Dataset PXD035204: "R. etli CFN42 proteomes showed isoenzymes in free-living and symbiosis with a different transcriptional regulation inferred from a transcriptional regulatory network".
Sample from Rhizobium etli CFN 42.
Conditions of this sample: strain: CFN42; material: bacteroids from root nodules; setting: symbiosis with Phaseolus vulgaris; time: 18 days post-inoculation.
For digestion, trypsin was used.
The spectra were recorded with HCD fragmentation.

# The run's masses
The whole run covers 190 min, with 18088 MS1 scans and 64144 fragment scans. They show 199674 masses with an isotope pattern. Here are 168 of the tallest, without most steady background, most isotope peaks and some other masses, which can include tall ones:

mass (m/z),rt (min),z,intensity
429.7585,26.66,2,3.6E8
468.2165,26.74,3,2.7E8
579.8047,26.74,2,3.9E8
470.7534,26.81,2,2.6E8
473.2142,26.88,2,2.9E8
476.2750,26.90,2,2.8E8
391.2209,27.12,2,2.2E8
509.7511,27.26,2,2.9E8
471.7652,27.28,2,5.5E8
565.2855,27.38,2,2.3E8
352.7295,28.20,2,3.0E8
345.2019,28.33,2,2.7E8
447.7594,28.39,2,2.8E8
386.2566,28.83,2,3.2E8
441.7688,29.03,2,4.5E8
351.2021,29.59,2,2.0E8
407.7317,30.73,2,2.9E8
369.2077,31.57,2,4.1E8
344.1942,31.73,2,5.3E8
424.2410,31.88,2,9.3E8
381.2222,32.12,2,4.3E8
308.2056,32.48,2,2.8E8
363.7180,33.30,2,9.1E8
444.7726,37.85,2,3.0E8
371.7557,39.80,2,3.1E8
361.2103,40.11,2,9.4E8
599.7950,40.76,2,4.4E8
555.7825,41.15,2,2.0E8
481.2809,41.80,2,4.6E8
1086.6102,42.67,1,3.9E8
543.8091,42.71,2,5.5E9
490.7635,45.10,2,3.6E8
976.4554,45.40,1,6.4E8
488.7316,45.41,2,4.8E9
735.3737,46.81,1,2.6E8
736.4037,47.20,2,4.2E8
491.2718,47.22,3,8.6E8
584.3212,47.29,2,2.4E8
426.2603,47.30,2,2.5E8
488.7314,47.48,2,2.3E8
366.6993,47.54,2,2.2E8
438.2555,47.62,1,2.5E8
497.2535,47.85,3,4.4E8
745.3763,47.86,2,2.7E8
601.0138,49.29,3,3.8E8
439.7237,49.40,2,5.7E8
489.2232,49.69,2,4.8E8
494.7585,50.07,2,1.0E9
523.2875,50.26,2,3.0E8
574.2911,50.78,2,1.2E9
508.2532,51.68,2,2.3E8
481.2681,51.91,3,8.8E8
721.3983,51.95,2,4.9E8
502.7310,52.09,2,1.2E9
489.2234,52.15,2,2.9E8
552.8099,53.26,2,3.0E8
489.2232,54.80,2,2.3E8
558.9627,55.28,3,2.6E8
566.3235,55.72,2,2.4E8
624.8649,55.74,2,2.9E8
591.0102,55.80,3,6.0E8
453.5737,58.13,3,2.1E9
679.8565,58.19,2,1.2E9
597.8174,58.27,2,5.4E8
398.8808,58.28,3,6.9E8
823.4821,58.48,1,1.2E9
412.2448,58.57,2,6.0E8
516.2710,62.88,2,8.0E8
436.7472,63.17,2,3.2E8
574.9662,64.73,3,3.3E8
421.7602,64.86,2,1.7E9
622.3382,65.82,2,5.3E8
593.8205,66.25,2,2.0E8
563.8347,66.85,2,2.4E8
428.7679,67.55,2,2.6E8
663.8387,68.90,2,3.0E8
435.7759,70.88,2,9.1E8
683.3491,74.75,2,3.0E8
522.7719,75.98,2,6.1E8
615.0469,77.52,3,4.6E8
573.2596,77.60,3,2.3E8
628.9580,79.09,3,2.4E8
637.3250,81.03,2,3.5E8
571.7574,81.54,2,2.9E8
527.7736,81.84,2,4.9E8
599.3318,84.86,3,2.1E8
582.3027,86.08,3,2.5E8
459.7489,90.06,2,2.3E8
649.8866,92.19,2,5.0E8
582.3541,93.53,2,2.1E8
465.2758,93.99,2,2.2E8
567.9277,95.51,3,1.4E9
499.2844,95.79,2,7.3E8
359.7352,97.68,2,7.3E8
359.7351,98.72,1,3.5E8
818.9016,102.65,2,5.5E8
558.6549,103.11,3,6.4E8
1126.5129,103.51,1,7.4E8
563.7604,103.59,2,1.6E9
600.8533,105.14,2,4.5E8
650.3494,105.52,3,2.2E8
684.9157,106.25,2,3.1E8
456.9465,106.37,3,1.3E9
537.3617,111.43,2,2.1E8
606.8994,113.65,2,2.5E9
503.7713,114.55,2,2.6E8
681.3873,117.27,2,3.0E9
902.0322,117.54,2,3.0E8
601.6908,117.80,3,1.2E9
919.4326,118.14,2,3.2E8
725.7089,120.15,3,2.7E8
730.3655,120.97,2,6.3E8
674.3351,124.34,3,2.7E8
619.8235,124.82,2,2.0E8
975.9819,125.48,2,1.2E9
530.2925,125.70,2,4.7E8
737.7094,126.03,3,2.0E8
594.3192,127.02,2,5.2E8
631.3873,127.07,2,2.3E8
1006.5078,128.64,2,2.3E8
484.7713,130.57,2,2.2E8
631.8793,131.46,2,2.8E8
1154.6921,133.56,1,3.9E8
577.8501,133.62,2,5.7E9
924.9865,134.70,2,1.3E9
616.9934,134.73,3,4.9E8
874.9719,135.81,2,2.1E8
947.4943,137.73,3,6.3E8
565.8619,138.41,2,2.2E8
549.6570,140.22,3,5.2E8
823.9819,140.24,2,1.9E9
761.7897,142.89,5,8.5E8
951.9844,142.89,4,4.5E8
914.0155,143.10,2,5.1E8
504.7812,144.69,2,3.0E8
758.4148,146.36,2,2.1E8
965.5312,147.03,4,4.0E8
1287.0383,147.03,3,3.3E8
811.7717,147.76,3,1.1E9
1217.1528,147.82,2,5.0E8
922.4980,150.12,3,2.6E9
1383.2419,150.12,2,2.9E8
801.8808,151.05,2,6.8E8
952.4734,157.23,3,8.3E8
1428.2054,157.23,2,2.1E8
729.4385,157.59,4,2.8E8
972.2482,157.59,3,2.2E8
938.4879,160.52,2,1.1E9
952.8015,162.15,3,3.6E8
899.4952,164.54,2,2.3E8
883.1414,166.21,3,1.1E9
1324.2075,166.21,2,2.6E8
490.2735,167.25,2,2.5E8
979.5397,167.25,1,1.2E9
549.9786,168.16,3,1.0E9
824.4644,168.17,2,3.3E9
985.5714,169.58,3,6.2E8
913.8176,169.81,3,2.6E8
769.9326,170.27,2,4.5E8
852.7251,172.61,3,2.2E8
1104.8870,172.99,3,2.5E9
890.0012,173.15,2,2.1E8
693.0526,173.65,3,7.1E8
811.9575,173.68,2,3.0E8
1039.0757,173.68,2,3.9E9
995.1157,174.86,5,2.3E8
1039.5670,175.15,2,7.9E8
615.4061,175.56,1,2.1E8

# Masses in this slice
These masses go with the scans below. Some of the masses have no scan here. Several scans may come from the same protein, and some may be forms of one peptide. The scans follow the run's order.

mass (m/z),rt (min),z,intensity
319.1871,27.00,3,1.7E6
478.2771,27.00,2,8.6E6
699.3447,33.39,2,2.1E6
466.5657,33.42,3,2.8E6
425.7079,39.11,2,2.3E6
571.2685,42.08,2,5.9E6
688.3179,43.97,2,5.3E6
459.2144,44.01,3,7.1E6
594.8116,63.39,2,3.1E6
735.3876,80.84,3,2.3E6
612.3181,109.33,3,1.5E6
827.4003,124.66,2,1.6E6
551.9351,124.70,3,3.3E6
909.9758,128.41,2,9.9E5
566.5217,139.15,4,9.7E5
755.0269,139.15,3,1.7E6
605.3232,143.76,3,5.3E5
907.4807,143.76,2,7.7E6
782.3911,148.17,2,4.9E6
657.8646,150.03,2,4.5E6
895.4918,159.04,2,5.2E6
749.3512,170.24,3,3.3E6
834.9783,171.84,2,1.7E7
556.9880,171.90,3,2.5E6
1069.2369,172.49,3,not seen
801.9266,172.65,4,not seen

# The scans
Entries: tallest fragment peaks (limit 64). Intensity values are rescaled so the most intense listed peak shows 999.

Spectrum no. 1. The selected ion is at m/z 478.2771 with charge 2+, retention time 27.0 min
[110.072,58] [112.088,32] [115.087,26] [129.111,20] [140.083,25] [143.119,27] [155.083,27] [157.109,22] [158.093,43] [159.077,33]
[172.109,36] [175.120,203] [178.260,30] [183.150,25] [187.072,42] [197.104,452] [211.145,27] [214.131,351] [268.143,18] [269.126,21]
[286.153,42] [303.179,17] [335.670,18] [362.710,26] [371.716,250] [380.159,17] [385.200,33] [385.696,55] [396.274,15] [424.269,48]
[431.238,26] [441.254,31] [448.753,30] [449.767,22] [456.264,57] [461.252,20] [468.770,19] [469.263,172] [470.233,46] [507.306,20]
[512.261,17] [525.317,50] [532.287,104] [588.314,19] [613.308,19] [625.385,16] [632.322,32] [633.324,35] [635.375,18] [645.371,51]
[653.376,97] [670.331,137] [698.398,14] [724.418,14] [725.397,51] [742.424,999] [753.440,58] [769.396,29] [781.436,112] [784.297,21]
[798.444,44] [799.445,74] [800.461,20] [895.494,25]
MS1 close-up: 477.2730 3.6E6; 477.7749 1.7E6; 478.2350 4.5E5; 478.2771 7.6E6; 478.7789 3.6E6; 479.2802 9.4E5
Peptide: GRPLTQQR
Match confidence: 99%
Could also be: none close
Interpreted peaks: {"y1 +R": 175.120, "y2 +Q": 303.179, "y3 +Q": 431.238, "y4 +T": 532.287, "y5 +L": 645.371, "y6 +P": 742.424, "y6 2+": 371.716, "y7 2+ +R": 449.767, "b2 +GR": 214.131, "b4 +PL": 424.269, "b5 +T": 525.317, "b6 +Q": 653.376, "b7 +Q": 781.436, "y1-H2O": 157.109, "y1-NH3": 158.093, "y2-NH3": 286.153, "y6-H2O": 724.418, "y6-NH3": 725.397, "y6-H2O 2+": 362.710, "y7-NH3 2+": 441.254, "b2-NH3": 197.104, "b5-H2O": 507.306, "a4": 396.274, "a6": 625.385, "a7": 753.440, "int. PL-CO": 183.150, "int. PL": 211.145, "Imm-R-NH3": 112.088}
Probable co-eluting peptide: DAVGTAHER/2 at m/z 478.24, with b2 187.072, y4 512.261, y5 613.308, y6 670.331, y7 769.396

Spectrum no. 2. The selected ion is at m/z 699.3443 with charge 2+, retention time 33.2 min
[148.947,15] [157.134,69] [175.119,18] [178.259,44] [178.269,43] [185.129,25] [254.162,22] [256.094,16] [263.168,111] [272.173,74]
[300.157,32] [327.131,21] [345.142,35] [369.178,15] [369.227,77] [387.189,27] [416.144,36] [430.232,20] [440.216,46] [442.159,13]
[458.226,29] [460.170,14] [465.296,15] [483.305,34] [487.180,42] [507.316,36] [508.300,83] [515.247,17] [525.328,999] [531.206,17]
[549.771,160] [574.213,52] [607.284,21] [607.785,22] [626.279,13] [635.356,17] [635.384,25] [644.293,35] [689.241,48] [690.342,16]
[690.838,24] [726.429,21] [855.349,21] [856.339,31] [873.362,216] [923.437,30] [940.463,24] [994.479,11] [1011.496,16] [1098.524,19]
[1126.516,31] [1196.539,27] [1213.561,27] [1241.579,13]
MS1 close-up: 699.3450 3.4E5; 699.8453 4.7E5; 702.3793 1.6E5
Peptide: AIDSAGENDPRPR
Match confidence: 99%
Could also be: none close
Interpreted peaks: {"y1 +R": 175.119, "y2 +P": 272.173, "y4 +PR": 525.328, "y8": 940.463, "y9 +A": 1011.496, "y10 +S": 1098.524, "y10 2+": 549.771, "y11 +D": 1213.561, "y11 2+": 607.284, "b2 +AI": 185.129, "b3 +D": 300.157, "b4 +S": 387.189, "b5 +A": 458.226, "b6 +G": 515.247, "b7 +E": 644.293, "b9 +ND": 873.362, "b11 +PR": 1126.516, "y2-H2O": 254.162, "y4-H2O": 507.316, "y4-NH3": 508.300, "y8-NH3": 923.437, "y9-NH3": 994.479, "y11-NH3": 1196.539, "b4-H2O": 369.178, "b5-H2O": 440.216, "b7-H2O": 626.279, "b9-H2O": 855.349, "b9-NH3": 856.339, "a2": 157.134, "a5": 430.232, "parent-H2O 2+": 690.342, "parent-NH3 2+": 690.838, "int. NDP": 327.131, "int. SAGE": 345.142, "int. GEND": 416.144, "y11 2+ isotope": 607.785}

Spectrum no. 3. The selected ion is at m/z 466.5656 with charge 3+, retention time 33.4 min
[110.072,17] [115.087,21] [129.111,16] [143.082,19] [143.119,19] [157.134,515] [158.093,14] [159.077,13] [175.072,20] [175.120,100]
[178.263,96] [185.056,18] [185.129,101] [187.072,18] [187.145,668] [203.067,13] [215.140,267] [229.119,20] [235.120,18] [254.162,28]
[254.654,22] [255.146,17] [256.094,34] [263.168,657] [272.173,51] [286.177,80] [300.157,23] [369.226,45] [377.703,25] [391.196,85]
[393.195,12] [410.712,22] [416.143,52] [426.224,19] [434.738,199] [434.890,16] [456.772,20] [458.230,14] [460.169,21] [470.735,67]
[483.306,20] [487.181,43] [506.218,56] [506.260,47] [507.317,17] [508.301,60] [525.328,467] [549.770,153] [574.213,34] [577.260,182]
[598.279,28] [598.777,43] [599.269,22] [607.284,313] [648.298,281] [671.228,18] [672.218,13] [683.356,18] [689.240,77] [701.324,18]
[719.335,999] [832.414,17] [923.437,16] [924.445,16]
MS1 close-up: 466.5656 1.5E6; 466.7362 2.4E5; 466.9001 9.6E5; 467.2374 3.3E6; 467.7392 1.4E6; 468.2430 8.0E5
Same neutral mass as scan 2, in a different charge state and at about the same time. The peaks in common include scan 2's b2, b3, b5, y1, y2, y4, y10 2+ and y11 2+.
Peptide: AIDSAGENDPRPR
Match confidence: 99%
Could also be: none close
Interpreted peaks: {"y1 +R": 175.120, "y2 +P": 272.173, "y4 +PR": 525.328, "y4 2+": 263.168, "y6 2+ +ND": 377.703, "y8 2+ +GE": 470.735, "y9 2+ +A": 506.260, "y10 2+ +S": 549.770, "y11 2+ +D": 607.284, "b2 +AI": 185.129, "b3 +D": 300.157, "b5 +SA": 458.230, "y1-NH3": 158.093, "y2-H2O": 254.162, "y2-NH3": 255.146, "y4-H2O": 507.317, "y4-NH3": 508.301, "y4-NH3 2+": 254.654, "y8-NH3": 923.437, "y11-H2O 2+": 598.279, "y11-NH3 2+": 598.777, "a2": 157.134, "int. SA": 159.077, "int. DS-CO": 175.072, "int. DS-H2O": 185.056, "int. GE": 187.072, "int. DS": 203.067, "int. ID": 229.119, "int. GEND": 416.143, "y8-NH3 isotope": 924.445}
Probable co-eluting peptide: TLAAADTDR/2 at m/z 467.24, with b2 215.140, b3 286.177, y3 391.196, y5 577.260, y6 648.298, y7 719.335, y8 832.414

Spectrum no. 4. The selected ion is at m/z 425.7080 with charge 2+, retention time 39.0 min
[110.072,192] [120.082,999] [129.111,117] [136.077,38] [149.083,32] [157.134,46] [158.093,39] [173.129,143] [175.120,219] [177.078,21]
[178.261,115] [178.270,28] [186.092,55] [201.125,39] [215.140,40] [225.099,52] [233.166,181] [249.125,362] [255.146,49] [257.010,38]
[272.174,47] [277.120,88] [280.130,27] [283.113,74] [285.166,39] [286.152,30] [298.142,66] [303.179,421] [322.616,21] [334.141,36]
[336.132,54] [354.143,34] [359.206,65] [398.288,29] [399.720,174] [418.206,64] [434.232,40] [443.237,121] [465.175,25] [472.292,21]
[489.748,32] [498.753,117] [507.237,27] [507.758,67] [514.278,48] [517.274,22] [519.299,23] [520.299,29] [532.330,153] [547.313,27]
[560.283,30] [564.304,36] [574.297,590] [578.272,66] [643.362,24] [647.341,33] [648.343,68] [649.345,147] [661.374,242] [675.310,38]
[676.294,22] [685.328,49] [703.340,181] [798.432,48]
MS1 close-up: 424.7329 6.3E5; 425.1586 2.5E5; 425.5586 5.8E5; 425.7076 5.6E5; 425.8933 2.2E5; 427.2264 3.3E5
Peptide: FEGVDQR
Match confidence: 99%
Could also be: none close
Interpreted peaks: {"y1 +R": 175.120, "y2 +Q": 303.179, "y3 +D": 418.206, "y4 +V": 517.274, "y5 +G": 574.297, "y6 +E": 703.340, "b2 +FE": 277.120, "b3 +G": 334.141, "b6 +VDQ": 676.294, "y1-NH3": 158.093, "y2-H2O": 285.166, "y2-NH3": 286.152, "y6-H2O": 685.328, "a2": 249.125, "Imm-F": 120.082}

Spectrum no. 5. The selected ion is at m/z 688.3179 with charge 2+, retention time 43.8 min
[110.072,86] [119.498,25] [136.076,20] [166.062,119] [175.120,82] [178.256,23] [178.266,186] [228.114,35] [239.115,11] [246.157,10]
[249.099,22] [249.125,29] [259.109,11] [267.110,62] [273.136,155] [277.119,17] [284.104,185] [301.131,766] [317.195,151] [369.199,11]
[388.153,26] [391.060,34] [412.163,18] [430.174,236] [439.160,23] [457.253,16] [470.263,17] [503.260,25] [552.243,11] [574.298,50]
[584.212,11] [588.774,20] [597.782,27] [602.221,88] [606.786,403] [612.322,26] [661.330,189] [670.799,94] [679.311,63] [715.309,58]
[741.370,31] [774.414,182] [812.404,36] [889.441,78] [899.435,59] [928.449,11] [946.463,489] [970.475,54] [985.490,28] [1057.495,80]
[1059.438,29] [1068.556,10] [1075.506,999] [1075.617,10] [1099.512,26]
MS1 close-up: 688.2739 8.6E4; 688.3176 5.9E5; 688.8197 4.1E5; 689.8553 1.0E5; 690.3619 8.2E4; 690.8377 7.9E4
Peptide: YHEGDISAADAAR
Match confidence: 99%
Could also be: none close
Interpreted peaks: {"y1 +R": 175.120, "y2 +A": 246.157, "y3 +A": 317.195, "y5 +AD": 503.260, "y6 +A": 574.298, "y7 +S": 661.330, "y8 +I": 774.414, "y9 +D": 889.441, "y10 +G": 946.463, "y11 +E": 1075.506, "y12 2+ +H": 606.786, "b2 +YH": 301.131, "b3 +E": 430.174, "b5 +GD": 602.221, "b6 +I": 715.309, "b10": 1059.438, "y10-H2O": 928.449, "y11-H2O": 1057.495, "y12-H2O 2+": 597.782, "b3-H2O": 412.163, "b5-H2O": 584.212, "a2": 273.136, "parent-H2O 2+": 679.311, "int. HE-CO": 239.115, "int. HE-H2O": 249.099, "int. HE": 267.110, "int. HEGD": 439.160, "Imm-H": 110.072, "Imm-Y": 136.076}

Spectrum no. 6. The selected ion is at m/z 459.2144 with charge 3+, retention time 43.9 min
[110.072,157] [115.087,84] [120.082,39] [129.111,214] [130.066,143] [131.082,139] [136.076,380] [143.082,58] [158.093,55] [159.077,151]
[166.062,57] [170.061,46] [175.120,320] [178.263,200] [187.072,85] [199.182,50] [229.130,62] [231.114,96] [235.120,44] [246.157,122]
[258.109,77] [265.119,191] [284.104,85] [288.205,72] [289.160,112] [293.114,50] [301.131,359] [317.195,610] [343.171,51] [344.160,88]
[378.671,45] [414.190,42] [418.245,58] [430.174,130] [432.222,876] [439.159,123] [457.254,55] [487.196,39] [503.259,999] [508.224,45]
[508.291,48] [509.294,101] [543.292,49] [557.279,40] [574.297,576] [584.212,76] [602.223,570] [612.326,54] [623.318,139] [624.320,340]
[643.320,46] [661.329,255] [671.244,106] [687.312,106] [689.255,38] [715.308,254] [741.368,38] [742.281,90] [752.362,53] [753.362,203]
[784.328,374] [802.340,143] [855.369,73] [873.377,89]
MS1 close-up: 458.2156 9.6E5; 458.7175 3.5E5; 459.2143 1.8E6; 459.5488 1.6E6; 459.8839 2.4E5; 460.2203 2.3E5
Same neutral mass as scan 5, at another charge and at about the same time. Recurring here: that scan's b5, b6, y1, y2, y3, y5, y6 and y7.
Peptide: YHEGDISAADAAR
Match confidence: 99%
Could also be: none close
Interpreted peaks: {"y1 +R": 175.120, "y2 +A": 246.157, "y3 +A": 317.195, "y4 +D": 432.222, "y5 +A": 503.259, "y6 +A": 574.297, "y7 +S": 661.329, "b2 +YH": 301.131, "b3 +E": 430.174, "b4 +G": 487.196, "b5 +D": 602.223, "b6 +I": 715.308, "b7 +S": 802.340, "b8 +A": 873.377, "y1-NH3": 158.093, "y2-NH3": 229.130, "y7-H2O": 643.320, "b5-H2O": 584.212, "b7-H2O": 784.328, "b8-H2O": 855.369, "a6": 687.312, "int. AA-CO": 115.087, "int. SA-CO": 131.082, "int. AA": 143.082, "int. SA": 159.077, "int. EG": 187.072, "int. AAD": 258.109, "int. HEGD": 439.159, "Imm-H": 110.072, "Imm-Y": 136.076}

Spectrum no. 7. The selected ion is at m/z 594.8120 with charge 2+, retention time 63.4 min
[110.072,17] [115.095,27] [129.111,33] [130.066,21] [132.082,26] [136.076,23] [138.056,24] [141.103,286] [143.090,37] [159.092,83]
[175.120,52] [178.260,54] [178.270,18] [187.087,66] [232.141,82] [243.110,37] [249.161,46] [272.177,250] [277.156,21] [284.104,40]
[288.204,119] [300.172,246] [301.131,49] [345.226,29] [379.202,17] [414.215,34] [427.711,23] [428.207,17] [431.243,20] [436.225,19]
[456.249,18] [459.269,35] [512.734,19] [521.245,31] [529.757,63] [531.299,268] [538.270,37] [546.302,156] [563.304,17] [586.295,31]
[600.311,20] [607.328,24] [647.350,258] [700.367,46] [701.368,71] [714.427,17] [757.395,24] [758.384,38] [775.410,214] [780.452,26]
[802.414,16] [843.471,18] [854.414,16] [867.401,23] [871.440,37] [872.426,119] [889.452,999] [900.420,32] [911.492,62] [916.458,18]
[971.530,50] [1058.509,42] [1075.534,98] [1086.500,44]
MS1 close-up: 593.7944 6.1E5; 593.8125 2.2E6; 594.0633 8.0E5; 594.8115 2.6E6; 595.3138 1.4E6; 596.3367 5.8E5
Peptide: IWNQTSNIGR
Match confidence: 99%
Could also be: none close
Interpreted peaks: {"y1 +R": 175.120, "y2 +G": 232.141, "y3 +I": 345.226, "y4 +N": 459.269, "y5 +S": 546.302, "y6 +T": 647.350, "y7 +Q": 775.410, "y8 +N": 889.452, "y9 +W": 1075.534, "y9 2+": 538.270, "b2 +IW": 300.172, "b3 +N": 414.215, "y7-H2O": 757.395, "y7-NH3": 758.384, "y7-H2O 2+": 379.202, "y8-H2O": 871.440, "y8-NH3": 872.426, "y8-H2O 2+": 436.225, "y9-NH3": 1058.509, "y9-NH3 2+": 529.757, "a2": 272.177, "parent-NH3 2+": 586.295, "int. NQ": 243.110, "int. WN": 301.131, "Imm-W": 159.092}

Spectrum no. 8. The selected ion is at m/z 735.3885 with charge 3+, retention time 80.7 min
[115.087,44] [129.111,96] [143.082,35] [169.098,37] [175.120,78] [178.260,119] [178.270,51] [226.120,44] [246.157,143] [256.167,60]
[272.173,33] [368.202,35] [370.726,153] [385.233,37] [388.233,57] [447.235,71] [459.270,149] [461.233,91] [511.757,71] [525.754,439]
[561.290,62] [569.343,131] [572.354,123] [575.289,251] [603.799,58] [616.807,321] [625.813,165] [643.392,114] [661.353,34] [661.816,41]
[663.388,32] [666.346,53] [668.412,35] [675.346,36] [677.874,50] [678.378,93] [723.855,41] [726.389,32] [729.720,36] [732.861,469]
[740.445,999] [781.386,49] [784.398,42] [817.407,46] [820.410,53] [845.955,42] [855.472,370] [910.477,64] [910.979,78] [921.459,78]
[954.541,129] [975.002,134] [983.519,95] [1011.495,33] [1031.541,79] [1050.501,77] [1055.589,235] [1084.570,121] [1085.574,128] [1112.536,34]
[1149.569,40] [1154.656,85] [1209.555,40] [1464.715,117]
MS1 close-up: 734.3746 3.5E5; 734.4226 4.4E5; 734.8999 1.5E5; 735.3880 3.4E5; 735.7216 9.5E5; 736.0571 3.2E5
Peptide: AALEENRHEVTVDPAIAAAAR
Match confidence: 99%
Could also be: none close
Interpreted peaks: {"y1 +R": 175.120, "y2 +A": 246.157, "y4 +AA": 388.233, "y5 +A": 459.270, "y6 +I": 572.354, "y7 +A": 643.392, "y8 +P": 740.445, "y8 2+": 370.726, "y9 +D": 855.472, "y10 +V": 954.541, "y11 +T": 1055.589, "y12 +V": 1154.656, "y16 2+": 845.955, "y17 2+ +E": 910.477, "y18 2+ +E": 975.002, "y19 2+ +L": 1031.541, "b2 +AA": 143.082, "b3 +L": 256.167, "b7": 784.398, "b8 +H": 921.459, "b8 2+": 461.233, "b9 +E": 1050.501, "b9 2+": 525.754, "b10 +V": 1149.569, "b10 2+": 575.289, "b11 2+ +T": 625.813, "b12 2+ +V": 675.346, "b13 +D": 1464.715, "b13 2+": 732.861, "b14 2+ +P": 781.386, "b11-H2O 2+": 616.807, "b12-H2O 2+": 666.346, "b13-H2O 2+": 723.855, "a2": 115.087, "parent-NH3 3+": 729.720, "int. PA": 169.098, "y17 2+ isotope": 910.979}

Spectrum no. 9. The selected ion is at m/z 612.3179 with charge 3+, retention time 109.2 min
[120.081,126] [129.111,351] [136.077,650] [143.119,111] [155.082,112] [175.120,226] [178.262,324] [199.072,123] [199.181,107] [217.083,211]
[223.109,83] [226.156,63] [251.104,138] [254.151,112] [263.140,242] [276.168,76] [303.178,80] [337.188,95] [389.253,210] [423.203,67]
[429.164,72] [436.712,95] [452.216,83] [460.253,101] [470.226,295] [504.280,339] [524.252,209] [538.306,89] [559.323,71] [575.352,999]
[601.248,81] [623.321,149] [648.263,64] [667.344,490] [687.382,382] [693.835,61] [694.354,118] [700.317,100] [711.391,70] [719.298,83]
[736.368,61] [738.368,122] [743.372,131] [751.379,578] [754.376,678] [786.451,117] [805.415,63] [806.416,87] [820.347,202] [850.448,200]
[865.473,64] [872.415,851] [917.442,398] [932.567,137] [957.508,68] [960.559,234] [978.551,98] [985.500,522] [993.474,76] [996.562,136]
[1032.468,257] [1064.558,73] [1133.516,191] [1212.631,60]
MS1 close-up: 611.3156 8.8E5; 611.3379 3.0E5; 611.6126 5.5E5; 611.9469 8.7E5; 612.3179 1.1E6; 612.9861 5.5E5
Peptide: VRGESVDEIVGAVTTM(ox)R
Match confidence: 99%
Could also be: none close
Interpreted peaks: {"y1 +R": 175.120, "y3 +TM(ox)": 423.203, "y4 +T": 524.252, "y5 +V": 623.321, "y6 +A": 694.354, "y7 +G": 751.379, "y8 +V": 850.448, "b7": 743.372, "b8 +E": 872.415, "b8 2+": 436.712, "b9 +I": 985.500, "b12 +VGA": 1212.631, "y4-CH4SO": 460.253, "y5-CH4SO": 559.323, "y7-CH4SO": 687.382, "y8-CH4SO": 786.451, "a9": 957.508}

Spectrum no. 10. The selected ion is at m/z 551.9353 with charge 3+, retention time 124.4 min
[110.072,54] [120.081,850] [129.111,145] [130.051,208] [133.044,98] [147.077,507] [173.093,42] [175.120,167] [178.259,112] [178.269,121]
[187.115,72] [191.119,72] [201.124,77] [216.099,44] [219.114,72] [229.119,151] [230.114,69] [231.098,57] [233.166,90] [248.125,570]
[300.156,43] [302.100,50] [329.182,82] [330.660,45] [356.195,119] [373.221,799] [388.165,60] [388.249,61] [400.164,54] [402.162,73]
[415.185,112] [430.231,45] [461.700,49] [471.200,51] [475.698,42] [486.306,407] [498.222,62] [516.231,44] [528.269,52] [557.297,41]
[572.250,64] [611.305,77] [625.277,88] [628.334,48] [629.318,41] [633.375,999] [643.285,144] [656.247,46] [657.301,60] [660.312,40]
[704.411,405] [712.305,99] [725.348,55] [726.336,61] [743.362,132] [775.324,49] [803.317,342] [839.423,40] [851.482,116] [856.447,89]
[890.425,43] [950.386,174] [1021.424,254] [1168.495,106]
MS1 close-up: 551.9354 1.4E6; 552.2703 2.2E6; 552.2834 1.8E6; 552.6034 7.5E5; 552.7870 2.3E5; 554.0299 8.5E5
Peptide: FDHATAC(cam)FAFLPTR
Match confidence: 99%
Could also be: none close
Interpreted peaks: {"y1 +R": 175.120, "y3 +PT": 373.221, "y3 2+": 187.115, "y4 +L": 486.306, "y5 +F": 633.375, "y6 +A": 704.411, "y7 +F": 851.482, "b3 +FDH": 400.164, "b4 +A": 471.200, "b5 +T": 572.250, "b6 +A": 643.285, "b7 +C(cam)": 803.317, "b7 2+": 402.162, "b8 +F": 950.386, "b8 2+": 475.698, "b9 +A": 1021.424, "b10 +F": 1168.495, "y3-NH3": 356.195, "b6-H2O": 625.277, "a7": 775.324, "int. AT": 173.093, "int. FA-CO": 191.119, "int. FA": 219.114, "Imm-H": 110.072, "Imm-F": 120.081, "Imm-C(cam)": 133.044}
Probable co-eluting peptide: LDADLTNITQ/2 at m/z 552.28, with y1 147.077, b2 229.119, y2 248.125, b3 300.156, b4 415.185, b5 528.269, b6 629.318, b7 743.362, b8 856.447

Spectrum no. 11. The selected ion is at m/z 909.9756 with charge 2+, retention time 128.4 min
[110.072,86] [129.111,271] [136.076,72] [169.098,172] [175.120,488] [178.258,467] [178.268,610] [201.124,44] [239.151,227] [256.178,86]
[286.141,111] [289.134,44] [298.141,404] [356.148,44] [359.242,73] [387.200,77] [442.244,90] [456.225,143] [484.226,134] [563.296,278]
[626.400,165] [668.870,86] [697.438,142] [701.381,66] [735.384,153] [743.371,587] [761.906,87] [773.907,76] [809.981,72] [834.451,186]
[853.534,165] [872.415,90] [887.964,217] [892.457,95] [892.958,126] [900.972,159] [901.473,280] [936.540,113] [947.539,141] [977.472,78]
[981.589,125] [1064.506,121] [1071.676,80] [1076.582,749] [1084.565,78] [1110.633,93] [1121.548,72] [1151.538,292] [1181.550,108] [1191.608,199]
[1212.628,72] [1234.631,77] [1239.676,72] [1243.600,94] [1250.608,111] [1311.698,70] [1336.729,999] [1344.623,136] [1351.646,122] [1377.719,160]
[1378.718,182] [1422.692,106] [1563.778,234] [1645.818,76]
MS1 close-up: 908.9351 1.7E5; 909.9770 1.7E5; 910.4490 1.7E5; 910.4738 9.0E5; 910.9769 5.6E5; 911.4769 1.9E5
Relative to scan 9, the neutral mass is about 16.00 Da lighter. Shared peaks include that scan's b7, b8, b12 and y1. Moved by the same mass: scan 9's y7 to 735.384, y8 to 834.451.
Peptide: VRGESVDEIVGAVTTMR
Match confidence: 99%
Could also be: none close
Interpreted peaks: {"y1 +R": 175.120, "y7": 735.384, "y8 +V": 834.451, "y9 +I": 947.539, "y10 +E": 1076.582, "y11 +D": 1191.608, "y13 +SV": 1377.719, "y15 +GE": 1563.778, "b2 +VR": 256.178, "b4 +GE": 442.244, "b7 +SVD": 743.371, "b8 +E": 872.415, "b10 +IV": 1084.565, "b12 +GA": 1212.628, "b13 +V": 1311.698, "y2-NH3": 289.134, "b2-NH3": 239.151, "parent-H2O 2+": 900.972, "parent-H2O 2+ isotope": 901.473, "y13 isotope": 1378.718}

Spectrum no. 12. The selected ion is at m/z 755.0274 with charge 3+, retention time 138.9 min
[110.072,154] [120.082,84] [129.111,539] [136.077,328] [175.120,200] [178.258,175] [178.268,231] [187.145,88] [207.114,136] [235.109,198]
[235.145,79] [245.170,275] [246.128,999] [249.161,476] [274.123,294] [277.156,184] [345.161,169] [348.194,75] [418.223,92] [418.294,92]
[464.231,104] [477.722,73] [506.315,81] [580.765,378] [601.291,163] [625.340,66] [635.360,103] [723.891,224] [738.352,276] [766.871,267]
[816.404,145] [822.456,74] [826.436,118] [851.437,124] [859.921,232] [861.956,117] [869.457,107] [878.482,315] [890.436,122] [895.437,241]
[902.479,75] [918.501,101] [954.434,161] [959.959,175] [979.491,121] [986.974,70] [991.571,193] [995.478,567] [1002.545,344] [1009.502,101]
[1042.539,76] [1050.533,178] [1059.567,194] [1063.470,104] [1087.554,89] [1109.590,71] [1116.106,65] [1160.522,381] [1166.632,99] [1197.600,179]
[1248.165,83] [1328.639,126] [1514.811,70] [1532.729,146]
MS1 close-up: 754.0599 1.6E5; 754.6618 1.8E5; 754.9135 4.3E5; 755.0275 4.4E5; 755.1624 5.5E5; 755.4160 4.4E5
Peptide: C(cam)IAEASVGFMFAQLHHSAMR
Match confidence: 99%
Could also be: none close
Interpreted peaks: {"y1 +R": 175.120, "y4 +SAM": 464.231, "y5 +H": 601.291, "y6 +H": 738.352, "y7 +L": 851.437, "y8 +Q": 979.491, "y9 +A": 1050.533, "y10 +F": 1197.600, "y11 +M": 1328.639, "y13 +GF": 1532.729, "y13 2+": 766.871, "y14 2+ +V": 816.404, "y15 2+ +S": 859.921, "y16 2+ +A": 895.437, "y17 2+ +E": 959.959, "y18 2+ +A": 995.478, "b2 +C(cam)I": 274.123, "b3 +A": 345.161, "y18-NH3 2+": 986.974, "a2": 246.128, "Imm-H": 110.072, "Imm-F": 120.082}

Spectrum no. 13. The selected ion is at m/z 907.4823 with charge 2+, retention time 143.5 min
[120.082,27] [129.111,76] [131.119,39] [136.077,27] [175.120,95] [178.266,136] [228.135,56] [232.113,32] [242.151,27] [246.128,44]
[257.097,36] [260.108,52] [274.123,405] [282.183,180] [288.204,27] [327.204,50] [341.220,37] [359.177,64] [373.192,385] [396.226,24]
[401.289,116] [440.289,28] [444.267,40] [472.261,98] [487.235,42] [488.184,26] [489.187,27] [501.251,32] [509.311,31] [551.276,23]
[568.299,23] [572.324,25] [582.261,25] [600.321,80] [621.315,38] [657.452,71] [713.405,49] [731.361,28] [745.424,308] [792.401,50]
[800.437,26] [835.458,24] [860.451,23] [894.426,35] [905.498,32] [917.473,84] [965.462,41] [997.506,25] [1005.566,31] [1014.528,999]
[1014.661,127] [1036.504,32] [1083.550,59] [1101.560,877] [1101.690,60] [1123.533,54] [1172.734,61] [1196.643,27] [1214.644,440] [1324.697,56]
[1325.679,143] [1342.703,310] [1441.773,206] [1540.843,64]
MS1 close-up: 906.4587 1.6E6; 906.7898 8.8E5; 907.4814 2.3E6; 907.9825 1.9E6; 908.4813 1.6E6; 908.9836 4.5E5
Peptide: LC(cam)VVQLSPGDGTADIIR
Match confidence: 99%
Could also be: none close
Interpreted peaks: {"y1 +R": 175.120, "y2 +I": 288.204, "y3 +I": 401.289, "y7": 745.424, "y8 +D": 860.451, "y9 +G": 917.473, "y10 +P": 1014.528, "y11 +S": 1101.560, "y12 +L": 1214.644, "y13 +Q": 1342.703, "y14 +V": 1441.773, "y15 +V": 1540.843, "b2 +LC(cam)": 274.123, "b3 +V": 373.192, "b4 +V": 472.261, "b5 +Q": 600.321, "b6 +L": 713.405, "b7 +S": 800.437, "y10-NH3": 997.506, "y11-H2O": 1083.550, "y12-H2O": 1196.643, "y13-H2O": 1324.697, "y13-NH3": 1325.679, "a2": 246.128, "a4": 444.267, "a5": 572.324, "int. VQ": 228.135, "int. C(cam)V-CO": 232.113, "int. QL": 242.151, "int. C(cam)V": 260.108, "int. VVQ": 327.204, "int. VQL": 341.220, "int. C(cam)VV": 359.177, "int. VVQL": 440.289, "int. C(cam)VVQ": 487.235}

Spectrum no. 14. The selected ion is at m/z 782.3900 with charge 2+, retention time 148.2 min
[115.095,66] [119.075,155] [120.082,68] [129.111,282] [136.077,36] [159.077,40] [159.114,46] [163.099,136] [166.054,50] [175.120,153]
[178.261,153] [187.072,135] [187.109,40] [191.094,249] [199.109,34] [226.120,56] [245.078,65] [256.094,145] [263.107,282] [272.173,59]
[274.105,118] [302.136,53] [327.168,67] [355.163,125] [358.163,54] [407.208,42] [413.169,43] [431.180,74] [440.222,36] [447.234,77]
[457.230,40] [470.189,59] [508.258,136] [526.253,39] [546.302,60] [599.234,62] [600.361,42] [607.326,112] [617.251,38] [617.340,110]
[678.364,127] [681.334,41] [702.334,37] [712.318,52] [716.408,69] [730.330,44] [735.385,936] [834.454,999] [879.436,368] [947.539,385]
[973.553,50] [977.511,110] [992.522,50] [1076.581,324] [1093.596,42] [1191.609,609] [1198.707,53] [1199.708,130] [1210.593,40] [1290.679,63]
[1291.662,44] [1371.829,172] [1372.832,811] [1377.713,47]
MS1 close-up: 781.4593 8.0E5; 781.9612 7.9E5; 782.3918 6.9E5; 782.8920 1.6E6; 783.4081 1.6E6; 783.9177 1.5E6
Compared with scan 11, this peptide measures about 255.17 Da lighter. Shared peaks include scan 11's y1, y7, y8, y9, y10, y11 and y13. Moved by the same mass: scan 11's b4 to 187.072 (b2 here), b8 to 617.251 (b6 here).
Peptide: GESVDEIVGAVTTMR
Match confidence: 99%
Could also be: none close
Interpreted peaks: {"y1 +R": 175.120, "y3 +TM": 407.208, "y4 +T": 508.258, "y5 +V": 607.326, "y6 +A": 678.364, "y7 +G": 735.385, "y8 +V": 834.454, "y9 +I": 947.539, "y10 +E": 1076.581, "y11 +D": 1191.609, "y12 +V": 1290.679, "y13 +S": 1377.713, "b2 +GE": 187.072, "b3 +S": 274.105, "b6 +VDE": 617.251, "b7 +I": 730.330, "b3-H2O": 256.094, "b4-H2O": 355.163, "b5-H2O": 470.189, "b6-H2O": 599.234, "b7-H2O": 712.318, "a2": 159.077, "a7": 702.334, "int. SV-CO": 159.114, "int. SV": 187.109, "int. DE": 245.078, "int. SVD": 302.136, "int. DEI": 358.163, "int. ESVD": 431.180, "int. VDEI": 457.230}

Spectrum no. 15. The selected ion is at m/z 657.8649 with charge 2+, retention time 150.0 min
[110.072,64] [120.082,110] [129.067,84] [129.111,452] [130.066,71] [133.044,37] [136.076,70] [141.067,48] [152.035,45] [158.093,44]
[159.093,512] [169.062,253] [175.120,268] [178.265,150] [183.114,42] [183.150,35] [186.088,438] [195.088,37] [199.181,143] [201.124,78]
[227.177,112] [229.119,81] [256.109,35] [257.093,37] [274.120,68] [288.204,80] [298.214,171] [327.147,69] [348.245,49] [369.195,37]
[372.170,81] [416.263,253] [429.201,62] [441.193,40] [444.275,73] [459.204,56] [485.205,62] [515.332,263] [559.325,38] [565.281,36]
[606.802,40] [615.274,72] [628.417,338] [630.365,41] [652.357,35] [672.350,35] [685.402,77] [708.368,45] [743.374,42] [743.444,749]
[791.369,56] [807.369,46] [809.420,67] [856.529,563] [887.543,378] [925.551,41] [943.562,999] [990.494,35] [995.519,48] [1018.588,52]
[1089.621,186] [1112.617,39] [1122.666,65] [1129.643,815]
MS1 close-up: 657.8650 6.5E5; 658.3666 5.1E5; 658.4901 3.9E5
Peptide: GQWSLDLVQIR
Match confidence: 99%
Could also be: none close
Interpreted peaks: {"y1 +R": 175.120, "y2 +I": 288.204, "y3 +Q": 416.263, "y4 +V": 515.332, "y5 +L": 628.417, "y6 +D": 743.444, "y7 +L": 856.529, "y8 +S": 943.562, "y9 +W": 1129.643, "b2 +GQ": 186.088, "b3 +W": 372.170, "b4 +S": 459.204, "y8-H2O": 925.551, "y9-NH3": 1112.617, "b2-NH3": 169.062, "b4-H2O": 441.193, "a2": 158.093, "int. SL-H2O": 183.114, "int. SL": 201.124, "int. LD": 229.119, "int. WS-H2O": 256.109, "int. WS": 274.120, "Imm-W": 159.093}

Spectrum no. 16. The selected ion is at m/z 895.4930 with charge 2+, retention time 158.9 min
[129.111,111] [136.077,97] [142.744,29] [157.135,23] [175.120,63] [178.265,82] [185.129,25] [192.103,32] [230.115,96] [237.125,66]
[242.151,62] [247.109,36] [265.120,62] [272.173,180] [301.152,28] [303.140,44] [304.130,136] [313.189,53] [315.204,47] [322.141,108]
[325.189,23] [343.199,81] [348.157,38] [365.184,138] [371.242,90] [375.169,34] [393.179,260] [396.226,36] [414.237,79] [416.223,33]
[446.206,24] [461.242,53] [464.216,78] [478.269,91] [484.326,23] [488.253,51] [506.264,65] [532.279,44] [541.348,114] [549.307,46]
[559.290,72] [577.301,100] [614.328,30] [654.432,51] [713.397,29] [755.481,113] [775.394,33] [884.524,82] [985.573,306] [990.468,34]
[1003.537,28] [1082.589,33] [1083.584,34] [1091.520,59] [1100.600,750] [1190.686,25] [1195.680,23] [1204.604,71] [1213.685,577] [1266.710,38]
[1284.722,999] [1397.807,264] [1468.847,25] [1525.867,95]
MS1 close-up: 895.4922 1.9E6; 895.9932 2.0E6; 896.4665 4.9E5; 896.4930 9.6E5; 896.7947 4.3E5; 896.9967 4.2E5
Peptide: YTGAIAIDTETLGLVPR
Match confidence: 99%
Could also be: none close
Interpreted peaks: {"y1 +R": 175.120, "y2 +P": 272.173, "y3 +V": 371.242, "y4 +L": 484.326, "y5 +G": 541.348, "y6 +L": 654.432, "y7 +T": 755.481, "y8 +E": 884.524, "y9 +T": 985.573, "y10 +D": 1100.600, "y11 +I": 1213.685, "y12 +A": 1284.722, "y13 +I": 1397.807, "y14 +A": 1468.847, "y15 +G": 1525.867, "b2 +YT": 265.120, "b3 +G": 322.141, "b4 +A": 393.179, "b5 +I": 506.264, "b6 +A": 577.301, "y10-H2O": 1082.589, "y11-H2O": 1195.680, "y12-H2O": 1266.710, "b2-H2O": 247.109, "b3-H2O": 304.130, "b4-H2O": 375.169, "b5-H2O": 488.253, "b6-H2O": 559.290, "a2": 237.125, "a4": 365.184, "a5": 478.269, "a6": 549.307, "int. AI-CO": 157.135, "int. AI": 185.129, "int. TGA": 230.115, "int. GAI": 242.151, "int. GAIA": 313.189, "int. TGAI": 343.199, "Imm-Y": 136.077, "y10-H2O isotope": 1083.584}

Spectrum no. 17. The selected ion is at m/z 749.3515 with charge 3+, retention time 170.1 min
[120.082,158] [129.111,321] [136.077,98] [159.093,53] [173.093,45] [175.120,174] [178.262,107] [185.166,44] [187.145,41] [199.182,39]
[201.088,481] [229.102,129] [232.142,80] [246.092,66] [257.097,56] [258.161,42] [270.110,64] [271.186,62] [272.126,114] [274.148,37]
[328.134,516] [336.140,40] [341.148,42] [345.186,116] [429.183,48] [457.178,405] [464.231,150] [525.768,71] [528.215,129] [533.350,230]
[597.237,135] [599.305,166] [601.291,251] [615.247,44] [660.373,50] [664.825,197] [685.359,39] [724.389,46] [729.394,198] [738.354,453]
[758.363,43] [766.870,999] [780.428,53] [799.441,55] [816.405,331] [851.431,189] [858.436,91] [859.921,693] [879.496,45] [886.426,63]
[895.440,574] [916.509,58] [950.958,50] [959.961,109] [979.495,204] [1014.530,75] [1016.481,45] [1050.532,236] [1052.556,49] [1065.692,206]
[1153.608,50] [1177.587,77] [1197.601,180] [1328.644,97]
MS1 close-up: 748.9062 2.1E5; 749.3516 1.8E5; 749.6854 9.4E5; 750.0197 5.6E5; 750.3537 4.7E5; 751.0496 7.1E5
Relative to scan 12, the neutral mass is about 17.03 Da lighter. Recurring here: scan 12's y9, y10, y11, y13 2+, y14 2+, y15 2+, y16 2+ and y17 2+. Shifted by that mass: scan 12's b2 to 257.097, b3 to 328.134.
Peptide: C(pyrocam)IAEASVGFMFAQLHHSAMR
Match confidence: 75%
Could also be: none close
Interpreted peaks: {"y1 +R": 175.120, "y4 +SAM": 464.231, "y5 +H": 601.291, "y6 +H": 738.354, "y7 +L": 851.431, "y8 +Q": 979.495, "y9 +A": 1050.532, "y9 2+": 525.768, "y10 +F": 1197.601, "y10 2+": 599.305, "y11 +M": 1328.644, "y11 2+": 664.825, "y13 2+ +GF": 766.870, "y14 2+ +V": 816.405, "y15 2+ +S": 859.921, "y16 2+ +A": 895.440, "y17 2+ +E": 959.961, "b2 +C(pyrocam)I": 257.097, "b3 +A": 328.134, "b4 +E": 457.178, "b5 +A": 528.215, "b6 +S": 615.247, "y13-NH3 2+": 758.363, "y17-H2O 2+": 950.958, "b6-H2O": 597.237, "a2": 229.102, "a4": 429.183, "int. AE-CO": 173.093, "int. AE": 201.088, "int. AEA": 272.126, "int. GFM": 336.140, "Imm-F": 120.082}

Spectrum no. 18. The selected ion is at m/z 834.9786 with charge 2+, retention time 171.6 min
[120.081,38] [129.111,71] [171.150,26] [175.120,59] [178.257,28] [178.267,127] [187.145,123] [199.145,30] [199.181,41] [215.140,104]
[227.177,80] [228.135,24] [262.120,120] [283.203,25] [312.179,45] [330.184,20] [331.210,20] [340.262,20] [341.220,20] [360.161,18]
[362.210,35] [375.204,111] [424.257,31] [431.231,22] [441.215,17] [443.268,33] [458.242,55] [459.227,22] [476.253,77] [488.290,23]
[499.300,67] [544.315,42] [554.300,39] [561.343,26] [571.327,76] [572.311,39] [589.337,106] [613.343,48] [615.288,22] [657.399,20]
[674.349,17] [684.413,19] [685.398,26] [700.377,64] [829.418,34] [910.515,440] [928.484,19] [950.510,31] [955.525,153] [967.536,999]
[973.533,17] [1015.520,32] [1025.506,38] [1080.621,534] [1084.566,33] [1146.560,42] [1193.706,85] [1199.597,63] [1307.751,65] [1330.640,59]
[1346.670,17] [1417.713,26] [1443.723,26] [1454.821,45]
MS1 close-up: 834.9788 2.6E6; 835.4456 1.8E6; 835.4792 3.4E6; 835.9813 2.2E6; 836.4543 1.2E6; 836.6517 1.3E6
Peptide: TIFNLLGPLSNPAGVR
Match confidence: 99%
Could also be: none close
Interpreted peaks: {"y1 +R": 175.120, "y3 +GV": 331.210, "y5 +PA": 499.300, "y6 +N": 613.343, "y7 +S": 700.377, "y9 +PL": 910.515, "y10 +G": 967.536, "y11 +L": 1080.621, "y12 +L": 1193.706, "y13 +N": 1307.751, "y14 +F": 1454.821, "b2 +TI": 215.140, "b3 +F": 362.210, "b4 +N": 476.253, "b5 +L": 589.337, "y10-NH3": 950.510, "b4-H2O": 458.242, "b4-NH3": 459.227, "b5-H2O": 571.327, "b5-NH3": 572.311, "b6-H2O": 684.413, "b6-NH3": 685.398, "a2": 187.145, "a5": 561.343, "int. LL-CO": 199.181, "int. LL": 227.177, "int. NL": 228.135, "int. FN": 262.120, "int. NLL": 341.220, "int. IFN": 375.204, "int. IFNL": 488.290, "Imm-F": 120.081}

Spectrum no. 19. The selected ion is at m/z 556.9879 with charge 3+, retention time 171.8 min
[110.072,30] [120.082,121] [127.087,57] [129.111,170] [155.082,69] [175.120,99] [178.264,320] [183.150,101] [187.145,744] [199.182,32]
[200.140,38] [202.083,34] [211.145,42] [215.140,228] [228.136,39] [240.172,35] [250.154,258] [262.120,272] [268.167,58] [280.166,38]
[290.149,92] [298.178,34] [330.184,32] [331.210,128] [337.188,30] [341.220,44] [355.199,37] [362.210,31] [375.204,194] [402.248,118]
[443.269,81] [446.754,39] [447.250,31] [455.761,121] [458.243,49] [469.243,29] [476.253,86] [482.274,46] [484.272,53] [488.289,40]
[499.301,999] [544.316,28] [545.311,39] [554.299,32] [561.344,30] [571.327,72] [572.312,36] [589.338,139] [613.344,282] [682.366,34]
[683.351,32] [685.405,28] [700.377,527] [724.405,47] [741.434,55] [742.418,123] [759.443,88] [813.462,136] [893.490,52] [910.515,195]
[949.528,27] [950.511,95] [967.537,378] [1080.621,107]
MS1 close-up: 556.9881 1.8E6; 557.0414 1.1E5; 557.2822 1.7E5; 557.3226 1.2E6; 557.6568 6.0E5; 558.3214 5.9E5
The same neutral mass as scan 18, at another charge and at about the same time. Recurring here: scan 18's y1, y3, y5, y6, y7, y9, y10 and y11.
Peptide: TIFNLLGPLSNPAGVR
Match confidence: 99%
Could also be: none close
Interpreted peaks: {"y1 +R": 175.120, "y3 +GV": 331.210, "y4 +A": 402.248, "y5 +P": 499.301, "y5 2+": 250.154, "y6 +N": 613.344, "y7 +S": 700.377, "y8 +L": 813.462, "y9 +P": 910.515, "y9 2+": 455.761, "y10 +G": 967.537, "y10 2+": 484.272, "y11 +L": 1080.621, "b2 +TI": 215.140, "b3 +F": 362.210, "b4 +N": 476.253, "b5 +L": 589.338, "b7 +LG": 759.443, "y5-NH3": 482.274, "y7-H2O": 682.366, "y7-NH3": 683.351, "y9-NH3": 893.490, "y9-H2O 2+": 446.754, "y9-NH3 2+": 447.250, "y10-H2O": 949.528, "y10-NH3": 950.511, "b4-H2O": 458.243, "b5-H2O": 571.327, "b5-NH3": 572.312, "b7-H2O": 741.434, "b7-NH3": 742.418, "a2": 187.145, "a5": 561.344, "int. GP-CO": 127.087, "int. GP": 155.082, "int. PL-CO": 183.150, "int. NL-CO": 200.140, "int. SN": 202.083, "int. PL": 211.145, "int. NL": 228.136, "int. FN": 262.120, "int. LGP": 268.167, "int. PLS-H2O": 280.166, "int. PLS": 298.178, "int. NLL": 341.220, "int. GPLS": 355.199, "int. IFN": 375.204, "int. IFNL": 488.289, "Imm-F": 120.082}

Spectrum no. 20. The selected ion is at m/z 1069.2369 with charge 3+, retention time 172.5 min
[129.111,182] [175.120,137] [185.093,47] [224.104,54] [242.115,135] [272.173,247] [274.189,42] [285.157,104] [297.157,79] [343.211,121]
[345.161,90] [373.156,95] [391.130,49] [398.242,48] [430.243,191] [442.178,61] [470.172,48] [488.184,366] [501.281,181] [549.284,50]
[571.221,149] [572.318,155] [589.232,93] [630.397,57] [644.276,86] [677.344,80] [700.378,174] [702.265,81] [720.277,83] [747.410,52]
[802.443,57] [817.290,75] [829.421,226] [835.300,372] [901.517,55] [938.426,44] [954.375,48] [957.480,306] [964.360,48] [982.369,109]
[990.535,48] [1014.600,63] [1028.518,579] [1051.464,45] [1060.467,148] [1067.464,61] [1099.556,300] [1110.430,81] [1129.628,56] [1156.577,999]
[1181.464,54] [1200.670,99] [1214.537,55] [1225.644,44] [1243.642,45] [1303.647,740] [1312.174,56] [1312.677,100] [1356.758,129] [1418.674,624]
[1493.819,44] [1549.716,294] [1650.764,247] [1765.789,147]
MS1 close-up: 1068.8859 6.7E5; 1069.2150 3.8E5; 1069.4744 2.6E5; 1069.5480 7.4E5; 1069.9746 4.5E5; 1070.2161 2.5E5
Peptide: NAVILAHNYQTPEIFHGVADIVGDSLALAR with an M+1 precursor
Match confidence: 90%
Could also be: none close
Interpreted peaks: {"y1 +R": 175.120, "y6": 630.397, "y8 +GD": 802.443, "y9 +V": 901.517, "y10 +I": 1014.600, "y11 +D": 1129.628, "y12 +A": 1200.670, "y14 +GV": 1356.758, "y15 +H": 1493.819, "y15 2+": 747.410, "y19 2+": 990.535, "y23 2+": 1243.642, "y24 2+ +H": 1312.174, "b3 +NAV": 285.157, "b4 +I": 398.242, "b11": 1225.644, "y24 2+ isotope": 1312.677}

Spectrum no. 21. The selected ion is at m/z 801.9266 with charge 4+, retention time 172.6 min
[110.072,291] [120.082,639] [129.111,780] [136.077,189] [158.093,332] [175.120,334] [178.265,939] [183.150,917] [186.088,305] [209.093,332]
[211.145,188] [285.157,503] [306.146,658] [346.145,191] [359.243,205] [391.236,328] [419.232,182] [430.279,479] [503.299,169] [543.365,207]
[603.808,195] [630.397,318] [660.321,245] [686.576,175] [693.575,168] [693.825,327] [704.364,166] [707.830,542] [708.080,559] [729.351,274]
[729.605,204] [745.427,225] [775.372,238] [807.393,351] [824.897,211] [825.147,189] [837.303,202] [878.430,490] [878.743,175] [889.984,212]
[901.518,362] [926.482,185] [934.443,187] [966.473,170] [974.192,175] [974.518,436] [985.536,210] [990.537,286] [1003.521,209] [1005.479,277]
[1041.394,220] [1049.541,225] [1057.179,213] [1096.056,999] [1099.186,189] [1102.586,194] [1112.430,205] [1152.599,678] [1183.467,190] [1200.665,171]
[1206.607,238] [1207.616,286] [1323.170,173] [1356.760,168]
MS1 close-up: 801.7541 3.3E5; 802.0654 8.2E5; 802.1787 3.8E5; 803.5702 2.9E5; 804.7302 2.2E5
Peptide: NAVILAHNYQTPEIFHGVADIVGDSLALAR
Match confidence: 90%
Could also be: none close
Interpreted peaks: {"y1 +R": 175.120, "y3 +LA": 359.243, "y4 +A": 430.279, "y5 +L": 543.365, "y6 +S": 630.397, "y7 +D": 745.427, "y9 +VG": 901.518, "y12 +ADI": 1200.665, "y14 +GV": 1356.760, "y19 2+": 990.537, "y27 3+": 974.192, "b2 +NA": 186.088, "b3 +V": 285.157, "b20 2+": 1096.056, "b21 2+ +I": 1152.599, "b25-NH3 2+": 1323.170, "a2": 158.093, "Imm-H": 110.072, "Imm-F": 120.082, "Imm-Y": 136.077, "y27 3+ isotope": 974.518}

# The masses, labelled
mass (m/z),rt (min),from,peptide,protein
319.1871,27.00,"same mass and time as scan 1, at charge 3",GRPLTQQR,trmD
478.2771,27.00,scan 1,GRPLTQQR,trmD
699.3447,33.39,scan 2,AIDSAGENDPRPR,trmD
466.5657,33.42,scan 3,AIDSAGENDPRPR,trmD
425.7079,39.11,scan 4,FEGVDQR,trmD
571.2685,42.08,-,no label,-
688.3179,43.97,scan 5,YHEGDISAADAAR,rnd1
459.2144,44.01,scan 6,YHEGDISAADAAR,rnd1
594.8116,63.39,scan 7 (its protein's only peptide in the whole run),IWNQTSNIGR,pgsAch (rests on one peptide)
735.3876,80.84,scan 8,AALEENRHEVTVDPAIAAAAR,nadA
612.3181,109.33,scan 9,VRGESVDEIVGAVTTM(ox)R,trpD
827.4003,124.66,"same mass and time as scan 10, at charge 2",FDHATAC(cam)FAFLPTR,rnd1
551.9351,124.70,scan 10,FDHATAC(cam)FAFLPTR,rnd1
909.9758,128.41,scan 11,VRGESVDEIVGAVTTMR,trpD
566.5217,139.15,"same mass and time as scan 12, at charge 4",C(cam)IAEASVGFMFAQLHHSAMR,trpD
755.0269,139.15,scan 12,C(cam)IAEASVGFMFAQLHHSAMR,trpD
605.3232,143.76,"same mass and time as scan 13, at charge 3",LC(cam)VVQLSPGDGTADIIR,rnd1
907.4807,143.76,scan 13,LC(cam)VVQLSPGDGTADIIR,rnd1
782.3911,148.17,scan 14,GESVDEIVGAVTTMR,trpD
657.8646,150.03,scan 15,GQWSLDLVQIR,trmD
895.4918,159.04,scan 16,YTGAIAIDTETLGLVPR,rnd1
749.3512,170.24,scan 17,C(pyrocam)IAEASVGFMFAQLHHSAMR (uncertain),"trpD, if the peptide is right"
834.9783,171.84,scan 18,TIFNLLGPLSNPAGVR,trpD
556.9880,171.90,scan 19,TIFNLLGPLSNPAGVR,trpD
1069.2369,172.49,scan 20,NAVILAHNYQTPEIFHGVADIVGDSLALAR with an M+1 precursor,nadA
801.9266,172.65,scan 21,NAVILAHNYQTPEIFHGVADIVGDSLALAR,nadA

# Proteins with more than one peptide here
- Scans 1, 2, 3, 4 and 15: 4 peptides of tRNA (guanine-N(1)-)-methyltransferase (trmD, Q2K380). These scans cover residues 31-41, 72-84, 91-98 and 115-121 of its 233 residues.
- Scans 5, 6, 10, 13 and 16: 4 peptides of RNAse D protein (rnd1, Q2KE15). These scans cover residues 7-36, 40-56 and 178-191 of its 208 residues.
- Scans 8, 20 and 21: 2 peptides of Quinolinate synthase (nadA, Q2JZX8). These scans cover residues 41-70 and 294-314 of its 323 residues.
- Scans 9, 11, 12, 14, 18 and 19: 4 peptides of Anthranilate phosphoribosyltransferase (trpD, Q2K880). These scans cover residues 48-64, 142-161 and 174-189 of its 338 residues. Scan 17 may belong here too.